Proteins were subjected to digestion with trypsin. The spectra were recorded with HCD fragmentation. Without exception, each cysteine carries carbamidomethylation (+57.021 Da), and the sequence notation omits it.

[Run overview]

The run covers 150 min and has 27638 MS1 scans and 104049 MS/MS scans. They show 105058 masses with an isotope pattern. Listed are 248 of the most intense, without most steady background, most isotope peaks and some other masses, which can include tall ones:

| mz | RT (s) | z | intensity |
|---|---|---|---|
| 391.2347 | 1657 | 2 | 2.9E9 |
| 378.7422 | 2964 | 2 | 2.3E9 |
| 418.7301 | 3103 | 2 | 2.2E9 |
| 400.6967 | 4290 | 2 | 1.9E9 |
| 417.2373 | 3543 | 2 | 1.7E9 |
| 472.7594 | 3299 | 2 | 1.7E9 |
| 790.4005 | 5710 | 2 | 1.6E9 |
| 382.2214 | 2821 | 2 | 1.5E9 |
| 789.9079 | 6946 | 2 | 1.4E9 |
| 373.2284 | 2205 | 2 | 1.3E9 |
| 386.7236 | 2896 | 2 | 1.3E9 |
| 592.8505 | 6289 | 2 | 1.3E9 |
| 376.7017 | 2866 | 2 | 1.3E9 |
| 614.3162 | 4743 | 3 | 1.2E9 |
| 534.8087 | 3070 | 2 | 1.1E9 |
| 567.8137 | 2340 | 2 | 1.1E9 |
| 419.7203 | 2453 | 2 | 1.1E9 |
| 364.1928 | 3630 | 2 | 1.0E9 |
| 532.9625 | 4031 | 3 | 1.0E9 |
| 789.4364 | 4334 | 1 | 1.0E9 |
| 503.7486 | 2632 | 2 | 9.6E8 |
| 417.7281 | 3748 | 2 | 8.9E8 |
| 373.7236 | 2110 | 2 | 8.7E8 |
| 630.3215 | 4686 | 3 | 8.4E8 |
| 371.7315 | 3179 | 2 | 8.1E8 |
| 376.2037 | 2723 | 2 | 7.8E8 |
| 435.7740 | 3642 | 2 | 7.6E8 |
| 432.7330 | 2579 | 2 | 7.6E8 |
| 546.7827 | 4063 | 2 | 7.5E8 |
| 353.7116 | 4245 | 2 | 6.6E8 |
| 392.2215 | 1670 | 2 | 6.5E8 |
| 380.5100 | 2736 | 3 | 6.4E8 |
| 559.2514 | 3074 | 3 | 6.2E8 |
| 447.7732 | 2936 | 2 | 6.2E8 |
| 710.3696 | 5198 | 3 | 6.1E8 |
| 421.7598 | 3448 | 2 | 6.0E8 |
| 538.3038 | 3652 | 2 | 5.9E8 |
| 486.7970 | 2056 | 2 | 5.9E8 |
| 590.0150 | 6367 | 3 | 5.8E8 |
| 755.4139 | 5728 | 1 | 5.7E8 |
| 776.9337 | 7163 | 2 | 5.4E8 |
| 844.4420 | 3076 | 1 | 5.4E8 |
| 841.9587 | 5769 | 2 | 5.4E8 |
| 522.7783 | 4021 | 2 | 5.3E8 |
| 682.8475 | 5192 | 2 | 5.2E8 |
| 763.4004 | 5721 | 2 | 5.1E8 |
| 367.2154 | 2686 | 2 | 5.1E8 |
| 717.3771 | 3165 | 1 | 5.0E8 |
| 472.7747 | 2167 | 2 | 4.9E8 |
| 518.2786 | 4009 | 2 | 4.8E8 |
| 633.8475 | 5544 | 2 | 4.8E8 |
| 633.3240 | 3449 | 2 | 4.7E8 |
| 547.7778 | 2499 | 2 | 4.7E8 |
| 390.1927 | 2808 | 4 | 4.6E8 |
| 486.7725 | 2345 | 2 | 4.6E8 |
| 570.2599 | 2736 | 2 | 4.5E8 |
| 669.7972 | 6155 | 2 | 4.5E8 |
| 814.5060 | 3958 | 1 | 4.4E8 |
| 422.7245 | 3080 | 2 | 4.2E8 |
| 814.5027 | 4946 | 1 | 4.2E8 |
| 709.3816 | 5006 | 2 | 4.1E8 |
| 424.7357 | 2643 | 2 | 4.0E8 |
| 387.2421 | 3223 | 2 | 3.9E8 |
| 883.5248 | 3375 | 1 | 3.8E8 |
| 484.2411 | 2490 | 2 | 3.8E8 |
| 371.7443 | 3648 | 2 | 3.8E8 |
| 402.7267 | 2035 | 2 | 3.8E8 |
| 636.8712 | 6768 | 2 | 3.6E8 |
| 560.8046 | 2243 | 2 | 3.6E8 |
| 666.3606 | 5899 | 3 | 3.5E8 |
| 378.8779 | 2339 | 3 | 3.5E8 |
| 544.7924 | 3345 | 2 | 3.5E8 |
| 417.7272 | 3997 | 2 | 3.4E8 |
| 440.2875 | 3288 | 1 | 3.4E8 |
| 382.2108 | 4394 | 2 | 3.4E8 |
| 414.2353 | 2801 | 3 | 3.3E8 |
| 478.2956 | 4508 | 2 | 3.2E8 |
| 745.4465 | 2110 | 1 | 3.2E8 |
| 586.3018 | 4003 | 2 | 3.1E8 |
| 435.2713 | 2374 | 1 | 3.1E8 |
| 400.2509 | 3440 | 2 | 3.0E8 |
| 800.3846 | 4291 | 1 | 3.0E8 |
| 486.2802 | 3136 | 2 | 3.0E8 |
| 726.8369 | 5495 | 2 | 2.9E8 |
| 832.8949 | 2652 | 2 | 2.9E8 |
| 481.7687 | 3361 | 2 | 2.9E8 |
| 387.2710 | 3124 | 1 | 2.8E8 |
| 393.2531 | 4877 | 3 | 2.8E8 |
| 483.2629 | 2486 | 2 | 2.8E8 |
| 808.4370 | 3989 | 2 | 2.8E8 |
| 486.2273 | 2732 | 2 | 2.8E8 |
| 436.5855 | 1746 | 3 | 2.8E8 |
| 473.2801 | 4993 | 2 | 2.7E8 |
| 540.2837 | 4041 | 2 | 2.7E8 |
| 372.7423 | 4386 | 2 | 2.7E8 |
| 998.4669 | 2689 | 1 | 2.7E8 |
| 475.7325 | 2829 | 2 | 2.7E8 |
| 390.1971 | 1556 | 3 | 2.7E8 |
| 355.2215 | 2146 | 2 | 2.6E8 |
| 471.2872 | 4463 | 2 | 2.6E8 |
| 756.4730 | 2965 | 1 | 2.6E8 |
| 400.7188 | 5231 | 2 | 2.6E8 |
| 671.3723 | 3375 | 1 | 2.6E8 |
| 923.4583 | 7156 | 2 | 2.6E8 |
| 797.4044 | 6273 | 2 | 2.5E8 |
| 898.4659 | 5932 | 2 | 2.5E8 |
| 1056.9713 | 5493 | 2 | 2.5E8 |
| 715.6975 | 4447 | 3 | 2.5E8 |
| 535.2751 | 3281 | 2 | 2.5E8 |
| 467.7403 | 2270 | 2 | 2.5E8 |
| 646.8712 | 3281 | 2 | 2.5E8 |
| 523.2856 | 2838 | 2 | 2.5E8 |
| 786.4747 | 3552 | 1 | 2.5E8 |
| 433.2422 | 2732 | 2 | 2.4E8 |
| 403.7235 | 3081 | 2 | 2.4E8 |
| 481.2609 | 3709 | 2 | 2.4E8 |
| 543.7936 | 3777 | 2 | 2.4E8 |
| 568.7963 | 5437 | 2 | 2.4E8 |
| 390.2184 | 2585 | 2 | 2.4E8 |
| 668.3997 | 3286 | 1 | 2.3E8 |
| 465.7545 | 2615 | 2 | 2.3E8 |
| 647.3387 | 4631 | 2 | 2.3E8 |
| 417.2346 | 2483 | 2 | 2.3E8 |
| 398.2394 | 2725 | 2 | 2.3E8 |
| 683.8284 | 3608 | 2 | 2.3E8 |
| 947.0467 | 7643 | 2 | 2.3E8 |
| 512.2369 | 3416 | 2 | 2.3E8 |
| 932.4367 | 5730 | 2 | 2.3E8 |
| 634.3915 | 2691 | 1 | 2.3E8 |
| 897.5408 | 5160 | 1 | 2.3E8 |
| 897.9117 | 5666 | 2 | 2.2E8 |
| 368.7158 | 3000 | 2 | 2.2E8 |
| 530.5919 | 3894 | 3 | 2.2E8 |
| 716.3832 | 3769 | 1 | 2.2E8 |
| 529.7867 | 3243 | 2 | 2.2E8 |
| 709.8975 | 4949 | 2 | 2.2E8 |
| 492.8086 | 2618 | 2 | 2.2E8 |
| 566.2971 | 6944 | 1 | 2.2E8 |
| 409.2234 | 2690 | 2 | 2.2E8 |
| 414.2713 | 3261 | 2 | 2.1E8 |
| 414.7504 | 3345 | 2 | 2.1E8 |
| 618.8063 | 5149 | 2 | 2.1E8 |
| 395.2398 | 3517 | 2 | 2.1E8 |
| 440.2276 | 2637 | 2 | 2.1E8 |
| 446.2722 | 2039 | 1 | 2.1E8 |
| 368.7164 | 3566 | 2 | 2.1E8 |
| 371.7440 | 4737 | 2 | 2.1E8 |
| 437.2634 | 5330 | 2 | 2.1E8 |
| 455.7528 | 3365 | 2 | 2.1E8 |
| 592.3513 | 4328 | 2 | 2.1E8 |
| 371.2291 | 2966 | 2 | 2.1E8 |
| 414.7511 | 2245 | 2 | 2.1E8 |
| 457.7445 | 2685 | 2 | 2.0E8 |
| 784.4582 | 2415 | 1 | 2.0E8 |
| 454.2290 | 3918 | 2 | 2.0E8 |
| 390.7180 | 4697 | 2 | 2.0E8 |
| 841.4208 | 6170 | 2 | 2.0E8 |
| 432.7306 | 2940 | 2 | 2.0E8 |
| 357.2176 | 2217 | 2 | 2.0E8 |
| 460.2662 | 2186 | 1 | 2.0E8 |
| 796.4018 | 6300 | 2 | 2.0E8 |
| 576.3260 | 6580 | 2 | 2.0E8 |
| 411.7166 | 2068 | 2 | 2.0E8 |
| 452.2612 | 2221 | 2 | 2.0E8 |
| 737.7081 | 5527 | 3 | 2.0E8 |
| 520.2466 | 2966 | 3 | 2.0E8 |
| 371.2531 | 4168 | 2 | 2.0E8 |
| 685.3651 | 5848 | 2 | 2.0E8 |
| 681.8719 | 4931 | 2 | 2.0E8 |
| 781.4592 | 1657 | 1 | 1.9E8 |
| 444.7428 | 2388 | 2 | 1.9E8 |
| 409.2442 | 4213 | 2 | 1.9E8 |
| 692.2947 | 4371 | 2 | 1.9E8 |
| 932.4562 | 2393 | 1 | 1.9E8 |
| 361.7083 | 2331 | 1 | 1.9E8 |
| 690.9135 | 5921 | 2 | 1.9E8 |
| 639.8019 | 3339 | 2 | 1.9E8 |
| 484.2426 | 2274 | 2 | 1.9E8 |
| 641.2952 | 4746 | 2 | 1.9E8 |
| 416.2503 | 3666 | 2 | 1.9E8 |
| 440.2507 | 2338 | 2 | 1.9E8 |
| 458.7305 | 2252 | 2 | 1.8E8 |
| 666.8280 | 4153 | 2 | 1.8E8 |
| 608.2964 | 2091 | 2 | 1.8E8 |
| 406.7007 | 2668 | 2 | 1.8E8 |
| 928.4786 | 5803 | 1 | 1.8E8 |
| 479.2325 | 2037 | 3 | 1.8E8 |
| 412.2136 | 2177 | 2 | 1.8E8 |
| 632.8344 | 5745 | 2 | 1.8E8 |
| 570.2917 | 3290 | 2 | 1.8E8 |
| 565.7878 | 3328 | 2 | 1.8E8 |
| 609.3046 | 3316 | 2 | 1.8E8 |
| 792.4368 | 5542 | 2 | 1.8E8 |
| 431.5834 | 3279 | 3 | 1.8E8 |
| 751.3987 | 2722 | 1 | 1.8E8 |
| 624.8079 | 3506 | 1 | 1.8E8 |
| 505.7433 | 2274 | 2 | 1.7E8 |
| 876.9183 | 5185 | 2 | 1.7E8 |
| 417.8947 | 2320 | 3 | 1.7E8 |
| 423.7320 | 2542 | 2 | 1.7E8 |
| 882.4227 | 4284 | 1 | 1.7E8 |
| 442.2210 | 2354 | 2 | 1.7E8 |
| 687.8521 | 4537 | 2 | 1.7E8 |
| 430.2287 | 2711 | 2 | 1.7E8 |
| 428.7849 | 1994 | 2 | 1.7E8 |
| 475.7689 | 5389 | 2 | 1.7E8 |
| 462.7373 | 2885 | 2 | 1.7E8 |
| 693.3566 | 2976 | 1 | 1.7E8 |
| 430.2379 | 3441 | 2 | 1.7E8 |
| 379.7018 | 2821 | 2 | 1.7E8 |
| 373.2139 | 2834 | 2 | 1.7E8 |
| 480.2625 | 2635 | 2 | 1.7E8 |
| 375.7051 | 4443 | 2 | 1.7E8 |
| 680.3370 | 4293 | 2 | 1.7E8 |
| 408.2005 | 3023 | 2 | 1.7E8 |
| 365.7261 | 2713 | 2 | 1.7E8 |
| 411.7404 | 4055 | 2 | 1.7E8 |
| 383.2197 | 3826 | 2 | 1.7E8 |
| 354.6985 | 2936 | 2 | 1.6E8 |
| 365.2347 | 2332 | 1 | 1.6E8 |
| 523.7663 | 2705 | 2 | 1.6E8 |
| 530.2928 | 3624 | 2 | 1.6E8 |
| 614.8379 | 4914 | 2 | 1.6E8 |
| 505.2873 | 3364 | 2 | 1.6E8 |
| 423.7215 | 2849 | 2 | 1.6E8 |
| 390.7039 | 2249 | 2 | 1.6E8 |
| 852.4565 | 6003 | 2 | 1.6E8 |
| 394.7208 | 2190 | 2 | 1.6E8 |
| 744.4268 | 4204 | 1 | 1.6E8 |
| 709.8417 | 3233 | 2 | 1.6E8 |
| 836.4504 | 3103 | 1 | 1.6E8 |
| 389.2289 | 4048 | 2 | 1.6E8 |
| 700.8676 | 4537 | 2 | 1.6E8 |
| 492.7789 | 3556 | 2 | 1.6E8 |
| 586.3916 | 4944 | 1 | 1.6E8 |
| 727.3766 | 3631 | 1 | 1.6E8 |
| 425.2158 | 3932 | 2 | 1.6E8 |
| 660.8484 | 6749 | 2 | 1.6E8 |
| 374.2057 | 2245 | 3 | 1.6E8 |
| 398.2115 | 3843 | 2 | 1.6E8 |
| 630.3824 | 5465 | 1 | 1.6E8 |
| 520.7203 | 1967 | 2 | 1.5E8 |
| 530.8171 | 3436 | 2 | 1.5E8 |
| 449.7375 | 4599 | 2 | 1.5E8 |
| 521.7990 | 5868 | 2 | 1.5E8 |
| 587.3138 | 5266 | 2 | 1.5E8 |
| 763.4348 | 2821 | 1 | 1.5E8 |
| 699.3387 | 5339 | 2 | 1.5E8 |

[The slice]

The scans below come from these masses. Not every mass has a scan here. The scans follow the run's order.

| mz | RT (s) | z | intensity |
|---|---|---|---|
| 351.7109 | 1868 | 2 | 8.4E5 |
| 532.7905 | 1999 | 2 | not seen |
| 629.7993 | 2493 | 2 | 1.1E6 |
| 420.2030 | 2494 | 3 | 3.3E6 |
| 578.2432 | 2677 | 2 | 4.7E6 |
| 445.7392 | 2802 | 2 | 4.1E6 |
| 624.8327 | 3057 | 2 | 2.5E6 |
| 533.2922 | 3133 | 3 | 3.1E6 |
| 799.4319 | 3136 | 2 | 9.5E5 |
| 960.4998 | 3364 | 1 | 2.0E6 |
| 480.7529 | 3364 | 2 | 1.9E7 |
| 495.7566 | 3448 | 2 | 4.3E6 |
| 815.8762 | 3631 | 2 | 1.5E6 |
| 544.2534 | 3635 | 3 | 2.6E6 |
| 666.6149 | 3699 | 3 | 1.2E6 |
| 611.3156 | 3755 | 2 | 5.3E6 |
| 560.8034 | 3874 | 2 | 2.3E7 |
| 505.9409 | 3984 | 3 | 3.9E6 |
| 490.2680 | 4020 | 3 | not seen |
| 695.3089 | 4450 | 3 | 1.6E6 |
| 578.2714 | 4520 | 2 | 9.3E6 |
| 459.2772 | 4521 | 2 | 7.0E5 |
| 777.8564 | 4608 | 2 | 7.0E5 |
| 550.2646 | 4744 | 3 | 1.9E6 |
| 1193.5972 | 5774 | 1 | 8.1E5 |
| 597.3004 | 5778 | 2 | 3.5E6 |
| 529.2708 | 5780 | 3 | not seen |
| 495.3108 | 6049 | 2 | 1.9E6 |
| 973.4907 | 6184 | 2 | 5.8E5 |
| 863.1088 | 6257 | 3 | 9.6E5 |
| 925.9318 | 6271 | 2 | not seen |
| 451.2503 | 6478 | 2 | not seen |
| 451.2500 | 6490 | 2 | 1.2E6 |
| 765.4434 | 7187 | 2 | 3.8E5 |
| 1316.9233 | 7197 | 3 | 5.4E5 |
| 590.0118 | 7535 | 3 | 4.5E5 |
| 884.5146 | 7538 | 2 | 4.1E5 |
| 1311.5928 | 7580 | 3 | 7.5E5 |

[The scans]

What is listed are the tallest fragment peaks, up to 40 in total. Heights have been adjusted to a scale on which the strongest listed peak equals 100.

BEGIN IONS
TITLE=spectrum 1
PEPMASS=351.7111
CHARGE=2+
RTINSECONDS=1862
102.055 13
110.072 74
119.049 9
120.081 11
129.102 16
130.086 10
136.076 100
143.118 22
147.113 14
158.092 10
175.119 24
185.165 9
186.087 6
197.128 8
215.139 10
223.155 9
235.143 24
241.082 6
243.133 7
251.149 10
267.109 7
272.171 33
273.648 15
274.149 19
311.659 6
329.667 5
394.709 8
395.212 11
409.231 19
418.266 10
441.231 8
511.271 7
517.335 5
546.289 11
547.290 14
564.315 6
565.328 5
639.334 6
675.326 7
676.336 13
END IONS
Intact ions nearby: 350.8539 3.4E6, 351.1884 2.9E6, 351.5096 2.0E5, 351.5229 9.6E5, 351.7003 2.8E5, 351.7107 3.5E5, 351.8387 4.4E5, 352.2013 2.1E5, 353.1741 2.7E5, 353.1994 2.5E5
ID: NAVASLK
Chance of being right: 90%
Fragment matches:
129.102	y1-H2O
130.086	y1-NH3
147.113	y1
158.092	a2
186.087	b2
418.266	y4
517.335	y5

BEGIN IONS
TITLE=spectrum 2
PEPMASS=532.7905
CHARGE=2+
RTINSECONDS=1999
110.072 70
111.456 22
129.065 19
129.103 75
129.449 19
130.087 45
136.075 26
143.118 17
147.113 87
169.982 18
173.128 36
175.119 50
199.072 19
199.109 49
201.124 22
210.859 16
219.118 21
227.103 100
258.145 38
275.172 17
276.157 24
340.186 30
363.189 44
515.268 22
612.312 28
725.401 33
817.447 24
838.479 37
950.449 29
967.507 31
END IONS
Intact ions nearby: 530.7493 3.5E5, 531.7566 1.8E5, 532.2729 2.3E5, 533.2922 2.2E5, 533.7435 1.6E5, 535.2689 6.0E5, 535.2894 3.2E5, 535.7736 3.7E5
ID: PEILAEHQK
Chance of being right: 99%
Fragment matches:
110.072	immonium H
129.103	y1-H2O
130.087	y1-NH3
147.113	y1
199.109	a2
227.103	b2
258.145	y2-NH3
275.172	y2
340.186	b3
612.312	y5
725.401	y6
838.479	y7

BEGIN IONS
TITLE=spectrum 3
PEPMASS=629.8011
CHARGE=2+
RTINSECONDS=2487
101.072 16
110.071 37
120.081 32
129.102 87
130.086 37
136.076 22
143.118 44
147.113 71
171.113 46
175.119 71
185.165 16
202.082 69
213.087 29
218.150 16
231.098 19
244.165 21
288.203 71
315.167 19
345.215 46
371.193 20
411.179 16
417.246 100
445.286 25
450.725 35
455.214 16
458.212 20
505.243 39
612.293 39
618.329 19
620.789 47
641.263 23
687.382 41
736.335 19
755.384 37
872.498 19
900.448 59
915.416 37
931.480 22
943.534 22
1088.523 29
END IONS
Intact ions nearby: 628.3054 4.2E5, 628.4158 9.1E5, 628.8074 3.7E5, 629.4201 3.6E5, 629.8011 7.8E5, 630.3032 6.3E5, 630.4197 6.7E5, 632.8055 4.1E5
ID: ETLCHICPTK
Chance of being right: 99%
Fragment matches:
110.071	immonium H
129.102	y1-H2O
130.086	y1-NH3
147.113	y1
213.087	b2-H2O
231.098	b2
345.215	y3
411.179	internal LCH
458.212	y7++
505.243	y4
618.329	y5
620.789	prec-H2O++
755.384	y6
915.416	y7

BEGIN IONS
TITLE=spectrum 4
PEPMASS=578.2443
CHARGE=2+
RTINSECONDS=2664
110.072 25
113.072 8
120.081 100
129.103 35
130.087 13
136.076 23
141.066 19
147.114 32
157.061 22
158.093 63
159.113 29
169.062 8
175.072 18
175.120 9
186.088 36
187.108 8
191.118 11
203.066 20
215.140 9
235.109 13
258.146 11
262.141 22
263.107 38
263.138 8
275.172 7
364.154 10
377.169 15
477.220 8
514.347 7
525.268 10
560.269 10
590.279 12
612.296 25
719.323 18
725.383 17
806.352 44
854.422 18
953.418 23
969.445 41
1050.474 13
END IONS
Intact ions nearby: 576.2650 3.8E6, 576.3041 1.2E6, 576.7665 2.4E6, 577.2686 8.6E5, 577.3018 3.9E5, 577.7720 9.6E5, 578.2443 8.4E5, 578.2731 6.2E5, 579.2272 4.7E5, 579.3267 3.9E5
ID: SDFSENVDDK
Chance of being right: 99%
Fragment matches:
120.081	immonium F
129.103	y1-H2O
130.087	y1-NH3
147.114	y1
175.072	a2
203.066	b2
262.141	y2
364.154	internal FSE
377.169	y3
477.220	y8++
590.279	y5
719.323	y6
806.352	y7
953.418	y8

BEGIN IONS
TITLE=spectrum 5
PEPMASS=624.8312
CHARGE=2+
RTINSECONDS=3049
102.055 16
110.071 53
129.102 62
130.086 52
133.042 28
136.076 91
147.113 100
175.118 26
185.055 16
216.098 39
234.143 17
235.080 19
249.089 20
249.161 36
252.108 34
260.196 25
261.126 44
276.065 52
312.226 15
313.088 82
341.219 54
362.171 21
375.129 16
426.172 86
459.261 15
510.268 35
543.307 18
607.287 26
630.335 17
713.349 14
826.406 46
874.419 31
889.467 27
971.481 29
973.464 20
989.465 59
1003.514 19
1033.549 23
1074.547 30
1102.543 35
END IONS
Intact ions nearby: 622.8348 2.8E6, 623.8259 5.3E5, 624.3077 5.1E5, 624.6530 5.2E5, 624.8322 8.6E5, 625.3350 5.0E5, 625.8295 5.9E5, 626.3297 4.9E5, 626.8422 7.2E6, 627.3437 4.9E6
ID: TNLDRPEYLK
Chance of being right: 70%
Fragment matches:
102.055	immonium E
129.102	y1-H2O
130.086	y1-NH3
136.076	immonium Y
147.113	y1
216.098	b2
260.196	y2
826.406	b7
989.465	b8
1033.549	y8
1074.547	a9
1102.543	b9

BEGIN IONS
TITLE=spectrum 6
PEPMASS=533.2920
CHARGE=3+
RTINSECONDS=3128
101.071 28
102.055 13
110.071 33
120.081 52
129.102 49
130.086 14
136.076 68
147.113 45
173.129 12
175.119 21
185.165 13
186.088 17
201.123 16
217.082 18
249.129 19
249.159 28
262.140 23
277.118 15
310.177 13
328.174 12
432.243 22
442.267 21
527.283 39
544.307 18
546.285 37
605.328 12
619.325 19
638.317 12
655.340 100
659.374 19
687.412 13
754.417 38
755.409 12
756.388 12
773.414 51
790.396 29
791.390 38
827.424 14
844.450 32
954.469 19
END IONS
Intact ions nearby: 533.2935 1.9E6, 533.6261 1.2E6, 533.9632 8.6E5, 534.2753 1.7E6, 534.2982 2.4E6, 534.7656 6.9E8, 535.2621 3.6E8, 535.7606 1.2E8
ID: KPETAQVANINGIDK
Chance of being right: 99%
Fragment matches:
101.071	immonium Q
102.055	immonium E
129.102	y1-H2O
130.086	y1-NH3
147.113	y1
186.088	internal AN
262.140	y2
328.174	b6++
432.243	y4
527.283	b5
546.285	y5
638.317	b6-NH3
655.340	b6
659.374	y6
754.417	b7
755.409	y7-H2O
756.388	y7-NH3
773.414	y7
827.424	y8-NH3
844.450	y8

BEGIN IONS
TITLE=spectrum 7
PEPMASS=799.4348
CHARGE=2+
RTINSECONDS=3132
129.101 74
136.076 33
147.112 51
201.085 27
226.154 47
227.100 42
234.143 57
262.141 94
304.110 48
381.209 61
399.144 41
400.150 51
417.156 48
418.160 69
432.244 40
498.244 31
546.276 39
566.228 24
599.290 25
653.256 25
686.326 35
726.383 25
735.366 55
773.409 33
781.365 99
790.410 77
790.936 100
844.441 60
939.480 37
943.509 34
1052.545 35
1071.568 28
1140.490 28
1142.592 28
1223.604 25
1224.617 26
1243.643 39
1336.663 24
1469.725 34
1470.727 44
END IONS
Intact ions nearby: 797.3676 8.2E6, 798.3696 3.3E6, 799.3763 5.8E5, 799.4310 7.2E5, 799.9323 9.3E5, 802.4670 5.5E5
Same neutral mass as scan 6, in a different charge state and at about the same time. Shared peaks include scan 6's y1, y2, y4, y5, y7 and y8.
ID: KPETAQVANINGIDK
Chance of being right: 99%
Fragment matches:
129.101	y1-H2O
147.112	y1
226.154	b2
262.141	y2
432.244	y4
546.276	y5
726.383	b14++
735.366	y14++
773.409	y7
790.410	prec-H2O++
844.441	y8
939.480	b9
943.509	y9
1052.545	b10
1071.568	y10
1142.592	y11
1223.604	b12
1224.617	b12 iso1
1243.643	y12
1469.725	y14
1470.727	y14 iso1

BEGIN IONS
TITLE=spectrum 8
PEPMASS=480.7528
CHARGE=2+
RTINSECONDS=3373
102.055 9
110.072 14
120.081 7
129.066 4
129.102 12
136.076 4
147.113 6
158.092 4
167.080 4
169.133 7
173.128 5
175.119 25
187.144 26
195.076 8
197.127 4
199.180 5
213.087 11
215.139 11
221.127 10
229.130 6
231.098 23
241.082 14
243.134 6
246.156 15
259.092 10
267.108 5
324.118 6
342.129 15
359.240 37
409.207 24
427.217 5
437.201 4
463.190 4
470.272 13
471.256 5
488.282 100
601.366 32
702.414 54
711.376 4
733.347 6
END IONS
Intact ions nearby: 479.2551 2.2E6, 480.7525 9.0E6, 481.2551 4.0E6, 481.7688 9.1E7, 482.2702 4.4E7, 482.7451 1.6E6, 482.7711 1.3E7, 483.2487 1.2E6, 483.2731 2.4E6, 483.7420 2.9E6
ID: EETIELAR
Chance of being right: 99%
Fragment matches:
102.055	a1
158.092	y1-NH3
175.119	y1
187.144	internal TI-CO
197.127	internal TI-H2O
215.139	internal TI
229.130	y2-NH3
231.098	a2
241.082	b2-H2O
243.134	internal IE
246.156	y2
259.092	b2
342.129	b3-H2O
359.240	y3
470.272	y4-H2O
471.256	y4-NH3
488.282	y4
601.366	y5
702.414	y6

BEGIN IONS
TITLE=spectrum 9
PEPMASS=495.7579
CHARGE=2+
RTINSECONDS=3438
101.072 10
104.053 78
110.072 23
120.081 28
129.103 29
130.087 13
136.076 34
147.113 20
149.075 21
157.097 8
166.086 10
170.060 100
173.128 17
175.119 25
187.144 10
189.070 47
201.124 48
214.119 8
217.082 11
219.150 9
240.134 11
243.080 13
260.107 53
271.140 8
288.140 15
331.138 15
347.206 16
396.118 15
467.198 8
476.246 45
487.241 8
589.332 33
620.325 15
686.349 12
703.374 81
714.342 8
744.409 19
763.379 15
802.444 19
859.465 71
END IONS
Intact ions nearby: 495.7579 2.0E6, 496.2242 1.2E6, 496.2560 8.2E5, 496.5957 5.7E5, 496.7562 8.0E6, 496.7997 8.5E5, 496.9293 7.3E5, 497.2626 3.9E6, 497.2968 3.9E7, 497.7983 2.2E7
ID: MGVNLETAR
Chance of being right: 99%
Fragment matches:
104.053	immonium M
129.103	internal GV-CO
157.097	internal GV
175.119	y1
189.070	b2
214.119	internal VN
271.140	internal GVN
288.140	b3
347.206	y3
476.246	y4
487.241	prec-NH3++
589.332	y5
686.349	y6-NH3
703.374	y6
802.444	y7
859.465	y8

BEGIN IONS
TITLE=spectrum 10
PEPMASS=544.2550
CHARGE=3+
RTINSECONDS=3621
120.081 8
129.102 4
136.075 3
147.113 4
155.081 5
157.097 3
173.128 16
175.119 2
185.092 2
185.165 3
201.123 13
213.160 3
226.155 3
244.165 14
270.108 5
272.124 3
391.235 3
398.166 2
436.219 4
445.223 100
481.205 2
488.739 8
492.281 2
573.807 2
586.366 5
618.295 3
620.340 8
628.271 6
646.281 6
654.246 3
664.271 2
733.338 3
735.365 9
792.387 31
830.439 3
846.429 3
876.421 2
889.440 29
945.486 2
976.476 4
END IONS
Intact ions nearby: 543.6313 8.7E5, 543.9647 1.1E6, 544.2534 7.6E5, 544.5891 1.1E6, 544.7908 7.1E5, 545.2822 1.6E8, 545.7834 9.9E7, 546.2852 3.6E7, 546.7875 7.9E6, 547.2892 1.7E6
ID: HENESGFDEGQIIR
Chance of being right: 90%
Fragment matches:
120.081	immonium F
175.119	y1
586.366	y5
654.246	b6
830.439	y7

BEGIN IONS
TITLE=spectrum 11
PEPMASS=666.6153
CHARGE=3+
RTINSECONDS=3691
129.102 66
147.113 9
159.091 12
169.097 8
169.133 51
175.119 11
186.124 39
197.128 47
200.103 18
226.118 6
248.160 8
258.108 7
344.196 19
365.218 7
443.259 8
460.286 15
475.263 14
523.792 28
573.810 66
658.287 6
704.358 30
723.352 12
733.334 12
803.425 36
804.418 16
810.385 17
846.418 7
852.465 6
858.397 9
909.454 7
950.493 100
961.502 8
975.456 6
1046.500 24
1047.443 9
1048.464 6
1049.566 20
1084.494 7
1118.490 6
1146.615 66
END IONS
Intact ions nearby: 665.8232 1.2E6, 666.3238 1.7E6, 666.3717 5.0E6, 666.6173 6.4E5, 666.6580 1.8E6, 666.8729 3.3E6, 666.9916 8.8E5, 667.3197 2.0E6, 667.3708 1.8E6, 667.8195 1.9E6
ID: GDDEDDDVDLVSPHENAR
Chance of being right: 60%
Fragment matches:
175.119	y1
723.352	y6
810.385	y7
909.454	y8

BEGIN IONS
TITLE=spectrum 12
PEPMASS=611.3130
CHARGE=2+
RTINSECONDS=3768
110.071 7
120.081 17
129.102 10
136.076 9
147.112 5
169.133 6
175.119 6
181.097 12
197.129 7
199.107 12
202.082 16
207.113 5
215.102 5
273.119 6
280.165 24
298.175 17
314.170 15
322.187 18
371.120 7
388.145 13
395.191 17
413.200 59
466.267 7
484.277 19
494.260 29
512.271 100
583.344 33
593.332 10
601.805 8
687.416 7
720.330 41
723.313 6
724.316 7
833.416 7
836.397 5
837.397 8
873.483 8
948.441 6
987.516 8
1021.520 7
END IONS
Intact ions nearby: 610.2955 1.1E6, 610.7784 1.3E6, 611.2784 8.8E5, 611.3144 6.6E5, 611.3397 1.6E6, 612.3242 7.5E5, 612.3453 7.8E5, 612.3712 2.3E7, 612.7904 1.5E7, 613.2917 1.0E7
ID: FSNGETNIALR
Chance of being right: 90%
Fragment matches:
120.081	immonium F
175.119	y1
207.113	a2
494.260	y9++
687.416	y6
873.483	y8
987.516	y9

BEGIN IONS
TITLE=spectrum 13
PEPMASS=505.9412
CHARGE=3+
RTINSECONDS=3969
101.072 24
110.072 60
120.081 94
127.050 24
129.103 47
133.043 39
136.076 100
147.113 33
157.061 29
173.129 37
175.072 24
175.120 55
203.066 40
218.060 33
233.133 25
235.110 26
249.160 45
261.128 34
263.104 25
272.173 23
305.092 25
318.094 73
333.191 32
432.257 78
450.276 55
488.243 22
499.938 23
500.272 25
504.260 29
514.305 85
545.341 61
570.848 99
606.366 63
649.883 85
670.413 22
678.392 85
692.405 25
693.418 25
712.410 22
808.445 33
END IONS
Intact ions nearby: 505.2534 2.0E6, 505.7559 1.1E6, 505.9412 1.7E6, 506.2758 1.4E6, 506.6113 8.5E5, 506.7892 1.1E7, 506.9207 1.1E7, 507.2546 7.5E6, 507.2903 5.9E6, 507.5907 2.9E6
ID: CGSALQGISTLRPR
Chance of being right: 99%
Fragment matches:
101.072	immonium Q
133.043	a1
175.120	y1
218.060	b2
272.173	y2
305.092	b3
450.276	y8++
499.938	prec-H2O+++
500.272	prec-H2O+++ iso1
514.305	y9++
570.848	y10++
606.366	y11++
649.883	y12++
678.392	y13++
712.410	y6-NH3

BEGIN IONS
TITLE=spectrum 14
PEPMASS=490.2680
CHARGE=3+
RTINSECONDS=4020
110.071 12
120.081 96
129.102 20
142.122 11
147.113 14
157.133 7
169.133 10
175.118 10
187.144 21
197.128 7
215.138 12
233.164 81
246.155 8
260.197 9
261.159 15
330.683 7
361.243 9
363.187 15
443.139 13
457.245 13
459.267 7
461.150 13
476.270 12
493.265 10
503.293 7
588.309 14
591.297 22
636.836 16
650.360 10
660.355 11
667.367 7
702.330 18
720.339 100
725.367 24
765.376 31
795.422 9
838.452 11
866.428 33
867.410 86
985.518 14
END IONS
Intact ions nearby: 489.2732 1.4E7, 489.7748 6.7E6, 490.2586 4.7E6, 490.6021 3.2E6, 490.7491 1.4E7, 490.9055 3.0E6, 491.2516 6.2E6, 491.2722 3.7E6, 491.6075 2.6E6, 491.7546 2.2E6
ID: VPSTVFIHENGIR
Chance of being right: 99%
Fragment matches:
110.071	immonium H
120.081	immonium F
169.133	a2
175.118	y1
197.128	b2
363.187	y6++
457.245	y12+++
459.267	y4
493.265	y8++
588.309	y5
591.297	b11++
636.836	y11++
725.367	y6
838.452	y7
985.518	y8

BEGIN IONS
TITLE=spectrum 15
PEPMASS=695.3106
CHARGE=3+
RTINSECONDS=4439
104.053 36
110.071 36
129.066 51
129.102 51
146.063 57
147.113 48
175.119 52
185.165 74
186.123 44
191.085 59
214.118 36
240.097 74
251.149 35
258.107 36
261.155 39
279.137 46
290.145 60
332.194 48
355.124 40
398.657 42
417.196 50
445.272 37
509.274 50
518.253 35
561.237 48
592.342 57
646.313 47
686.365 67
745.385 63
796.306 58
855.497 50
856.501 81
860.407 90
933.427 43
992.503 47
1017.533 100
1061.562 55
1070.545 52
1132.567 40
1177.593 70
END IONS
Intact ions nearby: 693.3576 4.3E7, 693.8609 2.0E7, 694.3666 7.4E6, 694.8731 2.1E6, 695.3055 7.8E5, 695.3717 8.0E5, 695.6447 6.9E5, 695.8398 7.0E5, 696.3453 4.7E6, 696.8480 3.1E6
ID: MSPGCHTQDPLDVQLDDR
Chance of being right: 90%
Fragment matches:
104.053	immonium M
110.071	immonium H
175.119	y1
191.085	a2
290.145	y2
518.253	y4
646.313	y5
745.385	y6
860.407	y7
933.427	y16++
1070.545	y9
Looks chimeric with: EQDPDNVFLANK, 2+, precursor 695.33. Ions: y1 147.113, b2 258.107, y2 261.155, y3 332.194, y4 445.272, y5 592.342, y9 1017.533, y10 1132.567

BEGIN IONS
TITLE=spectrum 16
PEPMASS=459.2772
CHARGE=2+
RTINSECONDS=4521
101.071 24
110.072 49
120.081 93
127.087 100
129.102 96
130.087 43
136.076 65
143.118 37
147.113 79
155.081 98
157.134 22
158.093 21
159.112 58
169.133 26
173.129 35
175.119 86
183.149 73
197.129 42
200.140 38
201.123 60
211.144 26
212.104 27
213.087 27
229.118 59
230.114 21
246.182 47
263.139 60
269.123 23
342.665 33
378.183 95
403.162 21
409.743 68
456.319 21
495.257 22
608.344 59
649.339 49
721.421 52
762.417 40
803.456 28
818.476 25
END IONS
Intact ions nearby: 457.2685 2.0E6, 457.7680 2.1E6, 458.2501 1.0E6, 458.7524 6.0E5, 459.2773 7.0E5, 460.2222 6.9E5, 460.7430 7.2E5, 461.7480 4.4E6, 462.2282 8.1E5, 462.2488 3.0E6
ID: VPIINSFK
Chance of being right: 99%
Fragment matches:
120.081	immonium F
129.102	y1-H2O
130.087	y1-NH3
147.113	y1
169.133	a2
197.129	b2
409.743	y7++
495.257	y4
608.344	y5
721.421	y6
818.476	y7

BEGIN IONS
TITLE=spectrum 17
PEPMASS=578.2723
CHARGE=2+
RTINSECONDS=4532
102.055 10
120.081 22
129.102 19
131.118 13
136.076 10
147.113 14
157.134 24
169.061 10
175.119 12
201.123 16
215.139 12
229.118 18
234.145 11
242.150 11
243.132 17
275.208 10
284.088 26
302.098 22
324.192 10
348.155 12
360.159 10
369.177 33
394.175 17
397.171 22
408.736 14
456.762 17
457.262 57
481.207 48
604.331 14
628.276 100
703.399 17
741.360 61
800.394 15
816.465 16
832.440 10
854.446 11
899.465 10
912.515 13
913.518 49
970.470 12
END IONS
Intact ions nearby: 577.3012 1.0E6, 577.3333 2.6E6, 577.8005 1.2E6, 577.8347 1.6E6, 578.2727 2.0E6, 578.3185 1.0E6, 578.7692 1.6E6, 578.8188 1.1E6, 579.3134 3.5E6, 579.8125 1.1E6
ID: EGDLLFSCSK
Chance of being right: 99%
Fragment matches:
102.055	a1
120.081	immonium F
129.102	y1-H2O
147.113	y1
169.061	b2-H2O
201.123	internal DL-CO
229.118	internal DL
234.145	y2
284.088	b3-H2O
302.098	b3
394.175	y3
397.171	b4-H2O
481.207	y4
628.276	y5
741.360	y6
854.446	y7

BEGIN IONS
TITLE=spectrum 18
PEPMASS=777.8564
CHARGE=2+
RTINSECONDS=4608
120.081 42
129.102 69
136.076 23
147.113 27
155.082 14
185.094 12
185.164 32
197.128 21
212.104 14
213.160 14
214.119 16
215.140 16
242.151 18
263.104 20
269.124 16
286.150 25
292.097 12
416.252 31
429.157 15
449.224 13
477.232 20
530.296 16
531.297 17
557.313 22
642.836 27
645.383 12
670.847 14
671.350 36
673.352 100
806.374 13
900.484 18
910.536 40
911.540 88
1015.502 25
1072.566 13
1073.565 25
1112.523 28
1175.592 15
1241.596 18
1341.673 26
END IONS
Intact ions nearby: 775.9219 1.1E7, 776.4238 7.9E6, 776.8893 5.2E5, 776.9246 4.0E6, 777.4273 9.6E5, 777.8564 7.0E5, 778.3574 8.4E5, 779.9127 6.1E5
ID: FDNYDNIPVDASGK
Chance of being right: 90%
Fragment matches:
120.081	immonium F
129.102	y1-H2O
136.076	immonium Y
147.113	y1
263.104	b2
477.232	y5
673.352	y7
900.484	y9
1015.502	y10

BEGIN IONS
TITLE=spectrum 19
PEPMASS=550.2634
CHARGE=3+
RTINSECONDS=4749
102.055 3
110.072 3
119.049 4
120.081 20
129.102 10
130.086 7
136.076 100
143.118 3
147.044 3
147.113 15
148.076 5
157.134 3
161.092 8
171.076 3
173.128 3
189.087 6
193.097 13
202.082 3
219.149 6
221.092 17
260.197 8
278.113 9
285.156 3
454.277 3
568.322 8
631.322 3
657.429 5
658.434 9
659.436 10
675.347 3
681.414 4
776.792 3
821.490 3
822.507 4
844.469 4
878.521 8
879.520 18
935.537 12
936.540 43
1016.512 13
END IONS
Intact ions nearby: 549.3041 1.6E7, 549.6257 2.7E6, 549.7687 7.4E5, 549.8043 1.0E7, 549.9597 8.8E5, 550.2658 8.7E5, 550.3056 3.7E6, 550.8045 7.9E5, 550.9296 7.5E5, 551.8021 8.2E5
ID: TSEDSIGDYLNGHIK
Chance of being right: 99%
Fragment matches:
102.055	immonium E
110.072	immonium H
129.102	y1-H2O
130.086	y1-NH3
136.076	immonium Y
147.113	y1
161.092	a2
171.076	b2-H2O
189.087	b2
260.197	y2
285.156	internal LNG
454.277	y4
568.322	y5
844.469	y7
1016.512	y9

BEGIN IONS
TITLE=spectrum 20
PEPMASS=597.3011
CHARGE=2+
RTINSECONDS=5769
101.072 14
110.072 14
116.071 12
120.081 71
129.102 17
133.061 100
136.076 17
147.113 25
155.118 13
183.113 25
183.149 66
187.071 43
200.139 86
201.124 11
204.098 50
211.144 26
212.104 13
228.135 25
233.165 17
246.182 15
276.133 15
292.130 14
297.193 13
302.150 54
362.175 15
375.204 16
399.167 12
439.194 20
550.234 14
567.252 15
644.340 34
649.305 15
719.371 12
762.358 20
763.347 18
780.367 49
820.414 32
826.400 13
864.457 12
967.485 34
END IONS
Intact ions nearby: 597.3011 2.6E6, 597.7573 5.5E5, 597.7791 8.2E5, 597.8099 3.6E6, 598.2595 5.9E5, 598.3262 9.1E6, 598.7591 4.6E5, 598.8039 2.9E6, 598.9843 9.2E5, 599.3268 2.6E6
ID: QYFQVGGPIAN
Chance of being right: 99%
Fragment matches:
101.072	a1
120.081	immonium F
133.061	y1
136.076	immonium Y
183.149	internal PI-CO
187.071	y2-NH3
200.139	internal QV-CO
204.098	y2
211.144	internal PI
212.104	internal GGP
228.135	internal QV
276.133	internal FQ
292.130	b2
375.204	internal FQV
439.194	b3
550.234	b4-NH3
567.252	b4
649.305	b5-NH3
762.358	b7-H2O
763.347	b7-NH3
780.367	b7

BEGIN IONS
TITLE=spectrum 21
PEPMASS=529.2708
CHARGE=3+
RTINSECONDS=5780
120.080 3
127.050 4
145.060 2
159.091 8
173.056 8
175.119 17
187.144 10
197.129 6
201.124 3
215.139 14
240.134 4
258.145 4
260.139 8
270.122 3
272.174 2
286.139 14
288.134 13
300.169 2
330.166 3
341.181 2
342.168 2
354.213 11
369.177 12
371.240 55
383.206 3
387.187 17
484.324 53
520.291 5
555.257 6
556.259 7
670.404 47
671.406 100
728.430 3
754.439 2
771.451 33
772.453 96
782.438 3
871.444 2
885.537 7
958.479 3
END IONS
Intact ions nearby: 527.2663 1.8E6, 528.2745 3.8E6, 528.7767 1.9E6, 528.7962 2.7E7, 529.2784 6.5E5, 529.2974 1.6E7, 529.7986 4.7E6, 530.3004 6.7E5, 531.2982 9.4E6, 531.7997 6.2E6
ID: GDLIEIERCEPVR
Chance of being right: 90%
Fragment matches:
145.060	a2
173.056	b2
175.119	y1
258.145	a3
286.139	b3
354.213	y3-NH3
371.240	y3

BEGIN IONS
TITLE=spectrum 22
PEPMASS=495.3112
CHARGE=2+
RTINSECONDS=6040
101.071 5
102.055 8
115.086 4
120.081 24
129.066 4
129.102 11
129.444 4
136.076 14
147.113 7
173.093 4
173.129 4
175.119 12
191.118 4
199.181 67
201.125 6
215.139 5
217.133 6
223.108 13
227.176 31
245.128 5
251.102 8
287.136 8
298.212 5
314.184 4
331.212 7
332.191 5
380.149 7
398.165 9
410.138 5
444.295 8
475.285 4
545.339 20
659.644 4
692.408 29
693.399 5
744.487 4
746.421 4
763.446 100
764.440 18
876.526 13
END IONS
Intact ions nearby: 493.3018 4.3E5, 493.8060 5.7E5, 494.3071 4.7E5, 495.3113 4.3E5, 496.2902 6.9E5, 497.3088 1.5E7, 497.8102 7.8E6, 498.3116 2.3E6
ID: LLAFTLGVR
Chance of being right: 99%
Fragment matches:
120.081	immonium F
175.119	y1
199.181	a2
215.139	internal TL
227.176	b2
298.212	b3
314.184	y3-NH3
331.212	y3
444.295	y4
545.339	y5
692.408	y6
746.421	y7-NH3
763.446	y7
876.526	y8

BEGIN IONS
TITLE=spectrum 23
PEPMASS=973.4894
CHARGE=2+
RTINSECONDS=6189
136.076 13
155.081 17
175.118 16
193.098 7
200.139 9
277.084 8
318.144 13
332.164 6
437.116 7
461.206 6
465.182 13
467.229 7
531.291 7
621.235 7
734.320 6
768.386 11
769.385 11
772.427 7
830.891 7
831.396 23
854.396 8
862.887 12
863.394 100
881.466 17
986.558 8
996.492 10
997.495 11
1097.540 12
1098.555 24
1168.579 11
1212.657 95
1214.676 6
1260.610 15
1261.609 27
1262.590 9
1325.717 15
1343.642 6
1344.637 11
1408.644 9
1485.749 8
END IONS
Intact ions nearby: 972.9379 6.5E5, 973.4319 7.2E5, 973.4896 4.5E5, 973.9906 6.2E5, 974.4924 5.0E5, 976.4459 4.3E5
ID: LAM[Oxidation]ECLPETLQIEINR
Chance of being right: 99%
Fragment matches:
175.118	y1
332.164	b3
437.116	internal M[Oxidation]EC
461.206	b4
531.291	y4
621.235	b5
734.320	b6
772.427	y6
986.558	y8
1212.657	y10
1485.749	y12

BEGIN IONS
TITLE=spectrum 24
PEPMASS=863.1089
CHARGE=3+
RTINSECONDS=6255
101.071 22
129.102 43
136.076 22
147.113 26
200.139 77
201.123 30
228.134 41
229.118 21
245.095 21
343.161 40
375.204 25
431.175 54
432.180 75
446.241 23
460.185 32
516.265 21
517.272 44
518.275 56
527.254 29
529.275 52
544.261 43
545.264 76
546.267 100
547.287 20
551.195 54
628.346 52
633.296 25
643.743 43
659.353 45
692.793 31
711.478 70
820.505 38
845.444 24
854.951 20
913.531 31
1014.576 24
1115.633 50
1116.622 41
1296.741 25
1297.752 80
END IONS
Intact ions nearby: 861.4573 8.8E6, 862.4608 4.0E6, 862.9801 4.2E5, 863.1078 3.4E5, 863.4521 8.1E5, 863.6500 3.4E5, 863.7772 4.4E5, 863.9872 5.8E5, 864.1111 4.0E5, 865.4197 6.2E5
ID: NIDLTQEQTSNEVTTSDPQLLLK
Chance of being right: 90%
Fragment matches:
101.071	immonium Q
129.102	y1-H2O
147.113	y1
200.139	a2
228.134	b2
343.161	b3
711.478	y6
913.531	y8
1014.576	y9
1115.633	y10

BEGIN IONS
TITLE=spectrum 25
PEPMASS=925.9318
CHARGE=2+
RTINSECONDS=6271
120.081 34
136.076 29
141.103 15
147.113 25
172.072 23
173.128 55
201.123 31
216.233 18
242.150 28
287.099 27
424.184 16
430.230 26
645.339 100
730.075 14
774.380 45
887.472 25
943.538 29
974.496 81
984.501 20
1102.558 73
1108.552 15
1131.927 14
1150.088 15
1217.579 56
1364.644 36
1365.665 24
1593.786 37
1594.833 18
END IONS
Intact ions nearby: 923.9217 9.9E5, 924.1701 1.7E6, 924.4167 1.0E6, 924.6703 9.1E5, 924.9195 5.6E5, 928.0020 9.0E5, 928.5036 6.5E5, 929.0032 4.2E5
ID: SLNGDFDGASIEPMLER
Chance of being right: 99%
Fragment matches:
120.081	immonium F
172.072	internal NG
173.128	a2
201.123	b2
287.099	internal NGD
645.339	y5
774.380	y6
887.472	y7
974.496	y8
1102.558	y10
1217.579	y11
1364.644	y12

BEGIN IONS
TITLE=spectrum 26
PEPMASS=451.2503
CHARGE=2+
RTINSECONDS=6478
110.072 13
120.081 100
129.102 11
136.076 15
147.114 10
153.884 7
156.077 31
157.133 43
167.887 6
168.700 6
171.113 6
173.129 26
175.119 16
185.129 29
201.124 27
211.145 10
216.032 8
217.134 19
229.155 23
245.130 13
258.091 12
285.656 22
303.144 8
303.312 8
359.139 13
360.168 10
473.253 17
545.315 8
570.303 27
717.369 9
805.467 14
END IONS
ID: ALFPLGFH
Chance of being right: 99%
Fragment matches:
110.072	immonium H
120.081	immonium F
156.077	y1
157.133	a2
171.113	internal LG
185.129	b2
211.145	internal PL
217.134	internal FP-CO
245.130	internal FP
285.656	y5++
303.144	y2
360.168	y3
473.253	y4
570.303	y5
717.369	y6

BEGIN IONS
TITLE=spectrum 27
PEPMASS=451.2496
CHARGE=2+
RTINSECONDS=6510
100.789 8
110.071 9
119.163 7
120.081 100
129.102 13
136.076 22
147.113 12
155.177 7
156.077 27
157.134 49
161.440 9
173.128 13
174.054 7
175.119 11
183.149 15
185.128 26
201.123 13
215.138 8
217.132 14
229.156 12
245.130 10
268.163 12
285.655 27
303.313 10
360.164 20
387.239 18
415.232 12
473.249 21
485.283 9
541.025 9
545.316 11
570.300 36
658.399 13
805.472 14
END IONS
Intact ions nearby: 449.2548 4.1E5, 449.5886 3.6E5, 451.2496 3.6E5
The same precursor as scan 26. The peaks in common include that scan's b2, y1, y3, y4, y5 and y5++.
ID: ALFPLGFH
Chance of being right: 99%
Fragment matches:
110.071	immonium H
120.081	immonium F
156.077	y1
157.134	a2
185.128	b2
217.132	internal FP-CO
245.130	internal FP
268.163	internal PLG
285.655	y5++
360.164	y3
415.232	internal FPLG
473.249	y4
570.300	y5

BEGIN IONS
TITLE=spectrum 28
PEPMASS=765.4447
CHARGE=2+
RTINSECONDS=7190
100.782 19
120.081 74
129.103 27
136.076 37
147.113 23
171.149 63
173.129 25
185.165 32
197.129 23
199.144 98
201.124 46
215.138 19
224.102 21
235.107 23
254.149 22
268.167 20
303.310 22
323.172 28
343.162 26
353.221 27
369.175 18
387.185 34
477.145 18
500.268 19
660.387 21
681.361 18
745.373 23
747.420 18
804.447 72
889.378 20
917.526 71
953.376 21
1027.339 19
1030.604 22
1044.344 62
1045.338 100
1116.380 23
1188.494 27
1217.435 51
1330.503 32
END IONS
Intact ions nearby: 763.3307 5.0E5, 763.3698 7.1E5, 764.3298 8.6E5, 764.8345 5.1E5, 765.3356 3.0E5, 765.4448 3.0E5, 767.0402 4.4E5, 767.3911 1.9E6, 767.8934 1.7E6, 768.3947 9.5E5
ID: SLADLILGSPTTTIK
Chance of being right: 99%
Fragment matches:
129.103	y1-H2O
147.113	y1
173.129	a2
201.124	b2
254.149	b3-H2O
343.162	internal GSPT
369.175	b4-H2O
387.185	b4
500.268	b5
660.387	y6
747.420	y7
804.447	y8
917.526	y9
1030.604	y10

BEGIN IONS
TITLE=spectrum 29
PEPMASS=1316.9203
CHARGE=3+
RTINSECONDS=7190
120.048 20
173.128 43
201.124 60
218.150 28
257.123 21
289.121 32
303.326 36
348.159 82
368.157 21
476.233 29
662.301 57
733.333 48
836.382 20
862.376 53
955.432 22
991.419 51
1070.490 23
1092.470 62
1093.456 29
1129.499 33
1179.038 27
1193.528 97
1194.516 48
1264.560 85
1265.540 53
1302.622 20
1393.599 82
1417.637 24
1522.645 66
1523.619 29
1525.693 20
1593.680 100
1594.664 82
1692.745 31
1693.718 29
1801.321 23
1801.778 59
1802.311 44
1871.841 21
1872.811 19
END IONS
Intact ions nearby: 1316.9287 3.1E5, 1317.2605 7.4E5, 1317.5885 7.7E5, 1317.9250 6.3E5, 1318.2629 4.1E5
ID: SIM[Oxidation]PDLYFYRDPEEVEQQVAEEATTEEAGEEEAK
Chance of being right: 99%
Fragment matches:
173.128	a2
201.124	b2
218.150	y2
257.123	internal QQ
348.159	b3
476.233	y4
662.301	y6
733.333	y7
836.382	b7
862.376	y8
991.419	y9
1092.470	y10
1193.528	y11
1264.560	y12
1302.622	b10
1393.599	y13
1417.637	b11
1522.645	y14
1593.680	y15
1692.745	y16
1801.321	y31++
1801.778	b31++
1871.841	b15

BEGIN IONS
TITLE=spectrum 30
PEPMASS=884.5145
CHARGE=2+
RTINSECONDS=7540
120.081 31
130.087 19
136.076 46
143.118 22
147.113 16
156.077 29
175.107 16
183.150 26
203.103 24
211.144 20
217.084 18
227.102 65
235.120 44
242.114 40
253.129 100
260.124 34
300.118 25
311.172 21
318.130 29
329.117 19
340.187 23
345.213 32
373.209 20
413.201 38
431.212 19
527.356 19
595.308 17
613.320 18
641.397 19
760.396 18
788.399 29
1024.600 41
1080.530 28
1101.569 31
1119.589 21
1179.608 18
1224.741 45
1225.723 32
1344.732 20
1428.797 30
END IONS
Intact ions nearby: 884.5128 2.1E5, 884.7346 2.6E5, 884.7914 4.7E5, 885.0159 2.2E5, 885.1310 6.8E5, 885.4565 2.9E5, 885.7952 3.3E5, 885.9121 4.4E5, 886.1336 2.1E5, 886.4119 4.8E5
ID: SETLISIVNAVNPVAIK
Chance of being right: 99%
Fragment matches:
130.087	y1-NH3
147.113	y1
217.084	b2
300.118	b3-H2O
311.172	internal VNP
318.130	b3
413.201	b4-H2O
431.212	b4
527.356	y5
613.320	b6-H2O
641.397	y6
1024.600	y10
1224.741	y12

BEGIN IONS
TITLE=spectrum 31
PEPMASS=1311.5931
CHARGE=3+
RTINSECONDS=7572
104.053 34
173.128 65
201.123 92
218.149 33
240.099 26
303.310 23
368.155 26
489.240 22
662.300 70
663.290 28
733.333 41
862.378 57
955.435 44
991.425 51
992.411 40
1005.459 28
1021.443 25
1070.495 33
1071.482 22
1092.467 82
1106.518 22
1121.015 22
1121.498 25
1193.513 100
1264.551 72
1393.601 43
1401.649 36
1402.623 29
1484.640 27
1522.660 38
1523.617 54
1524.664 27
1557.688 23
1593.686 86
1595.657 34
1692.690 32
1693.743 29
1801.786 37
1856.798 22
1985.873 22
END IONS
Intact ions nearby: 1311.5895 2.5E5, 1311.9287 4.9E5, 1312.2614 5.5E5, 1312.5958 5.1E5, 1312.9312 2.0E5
Against scan 29, this peptide measures about 15.98 Da lighter. Recurring here: scan 29's y8, y9, y10, y11, y12, y13, y14 and y15. Shifted by that mass: that scan's b11 to 1401.649.
ID: SIMPDLYFYRDPEEVEQQVAEEATTEEAGEEEAK
Chance of being right: 90%
Fragment matches:
104.053	immonium M
173.128	a2
201.123	b2
218.149	y2
662.300	y6
733.333	y7
862.378	y8
991.425	y9
1092.467	y10
1121.015	b18++
1193.513	y11
1264.551	y12
1393.601	y13
1401.649	b11
1522.660	y14
1593.686	y15

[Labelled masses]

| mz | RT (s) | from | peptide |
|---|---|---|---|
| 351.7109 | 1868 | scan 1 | NAVASLK |
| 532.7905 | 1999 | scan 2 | PEILAEHQK |
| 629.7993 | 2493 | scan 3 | ETLCHICPTK |
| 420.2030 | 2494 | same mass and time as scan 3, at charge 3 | ETLCHICPTK |
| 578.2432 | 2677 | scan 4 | SDFSENVDDK |
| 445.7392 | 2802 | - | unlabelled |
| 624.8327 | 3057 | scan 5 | TNLDRPEYLK (uncertain) |
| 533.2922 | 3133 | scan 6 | KPETAQVANINGIDK |
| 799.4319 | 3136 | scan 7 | KPETAQVANINGIDK |
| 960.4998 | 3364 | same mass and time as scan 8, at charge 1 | EETIELAR |
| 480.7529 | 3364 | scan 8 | EETIELAR |
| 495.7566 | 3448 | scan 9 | MGVNLETAR |
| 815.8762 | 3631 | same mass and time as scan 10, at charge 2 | HENESGFDEGQIIR |
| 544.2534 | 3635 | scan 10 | HENESGFDEGQIIR |
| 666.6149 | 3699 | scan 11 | GDDEDDDVDLVSPHENAR (uncertain) |
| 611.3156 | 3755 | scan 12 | FSNGETNIALR |
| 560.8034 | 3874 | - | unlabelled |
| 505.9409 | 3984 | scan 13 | CGSALQGISTLRPR |
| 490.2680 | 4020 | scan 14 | VPSTVFIHENGIR |
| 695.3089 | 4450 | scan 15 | MSPGCHTQDPLDVQLDDR |
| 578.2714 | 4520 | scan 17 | EGDLLFSCSK |
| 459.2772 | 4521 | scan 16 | VPIINSFK |
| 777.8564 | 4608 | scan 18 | FDNYDNIPVDASGK |
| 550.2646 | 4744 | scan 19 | TSEDSIGDYLNGHIK |
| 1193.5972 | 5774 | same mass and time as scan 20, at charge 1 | QYFQVGGPIAN |
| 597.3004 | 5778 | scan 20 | QYFQVGGPIAN |
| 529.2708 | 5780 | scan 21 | GDLIEIERCEPVR |
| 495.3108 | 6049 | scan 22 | LLAFTLGVR |
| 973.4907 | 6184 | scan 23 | LAM[Oxidation]ECLPETLQIEINR |
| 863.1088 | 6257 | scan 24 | NIDLTQEQTSNEVTTSDPQLLLK |
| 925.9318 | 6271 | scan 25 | SLNGDFDGASIEPMLER |
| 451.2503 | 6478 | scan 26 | ALFPLGFH |
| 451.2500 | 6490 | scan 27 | ALFPLGFH |
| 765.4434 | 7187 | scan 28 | SLADLILGSPTTTIK |
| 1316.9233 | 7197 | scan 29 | SIM[Oxidation]PDLYFYRDPEEVEQQVAEEATTEEAGEEEAK |
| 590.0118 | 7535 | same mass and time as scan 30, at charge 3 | SETLISIVNAVNPVAIK |
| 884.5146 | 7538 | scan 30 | SETLISIVNAVNPVAIK |
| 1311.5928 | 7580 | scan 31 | SIMPDLYFYRDPEEVEQQVAEEATTEEAGEEEAK |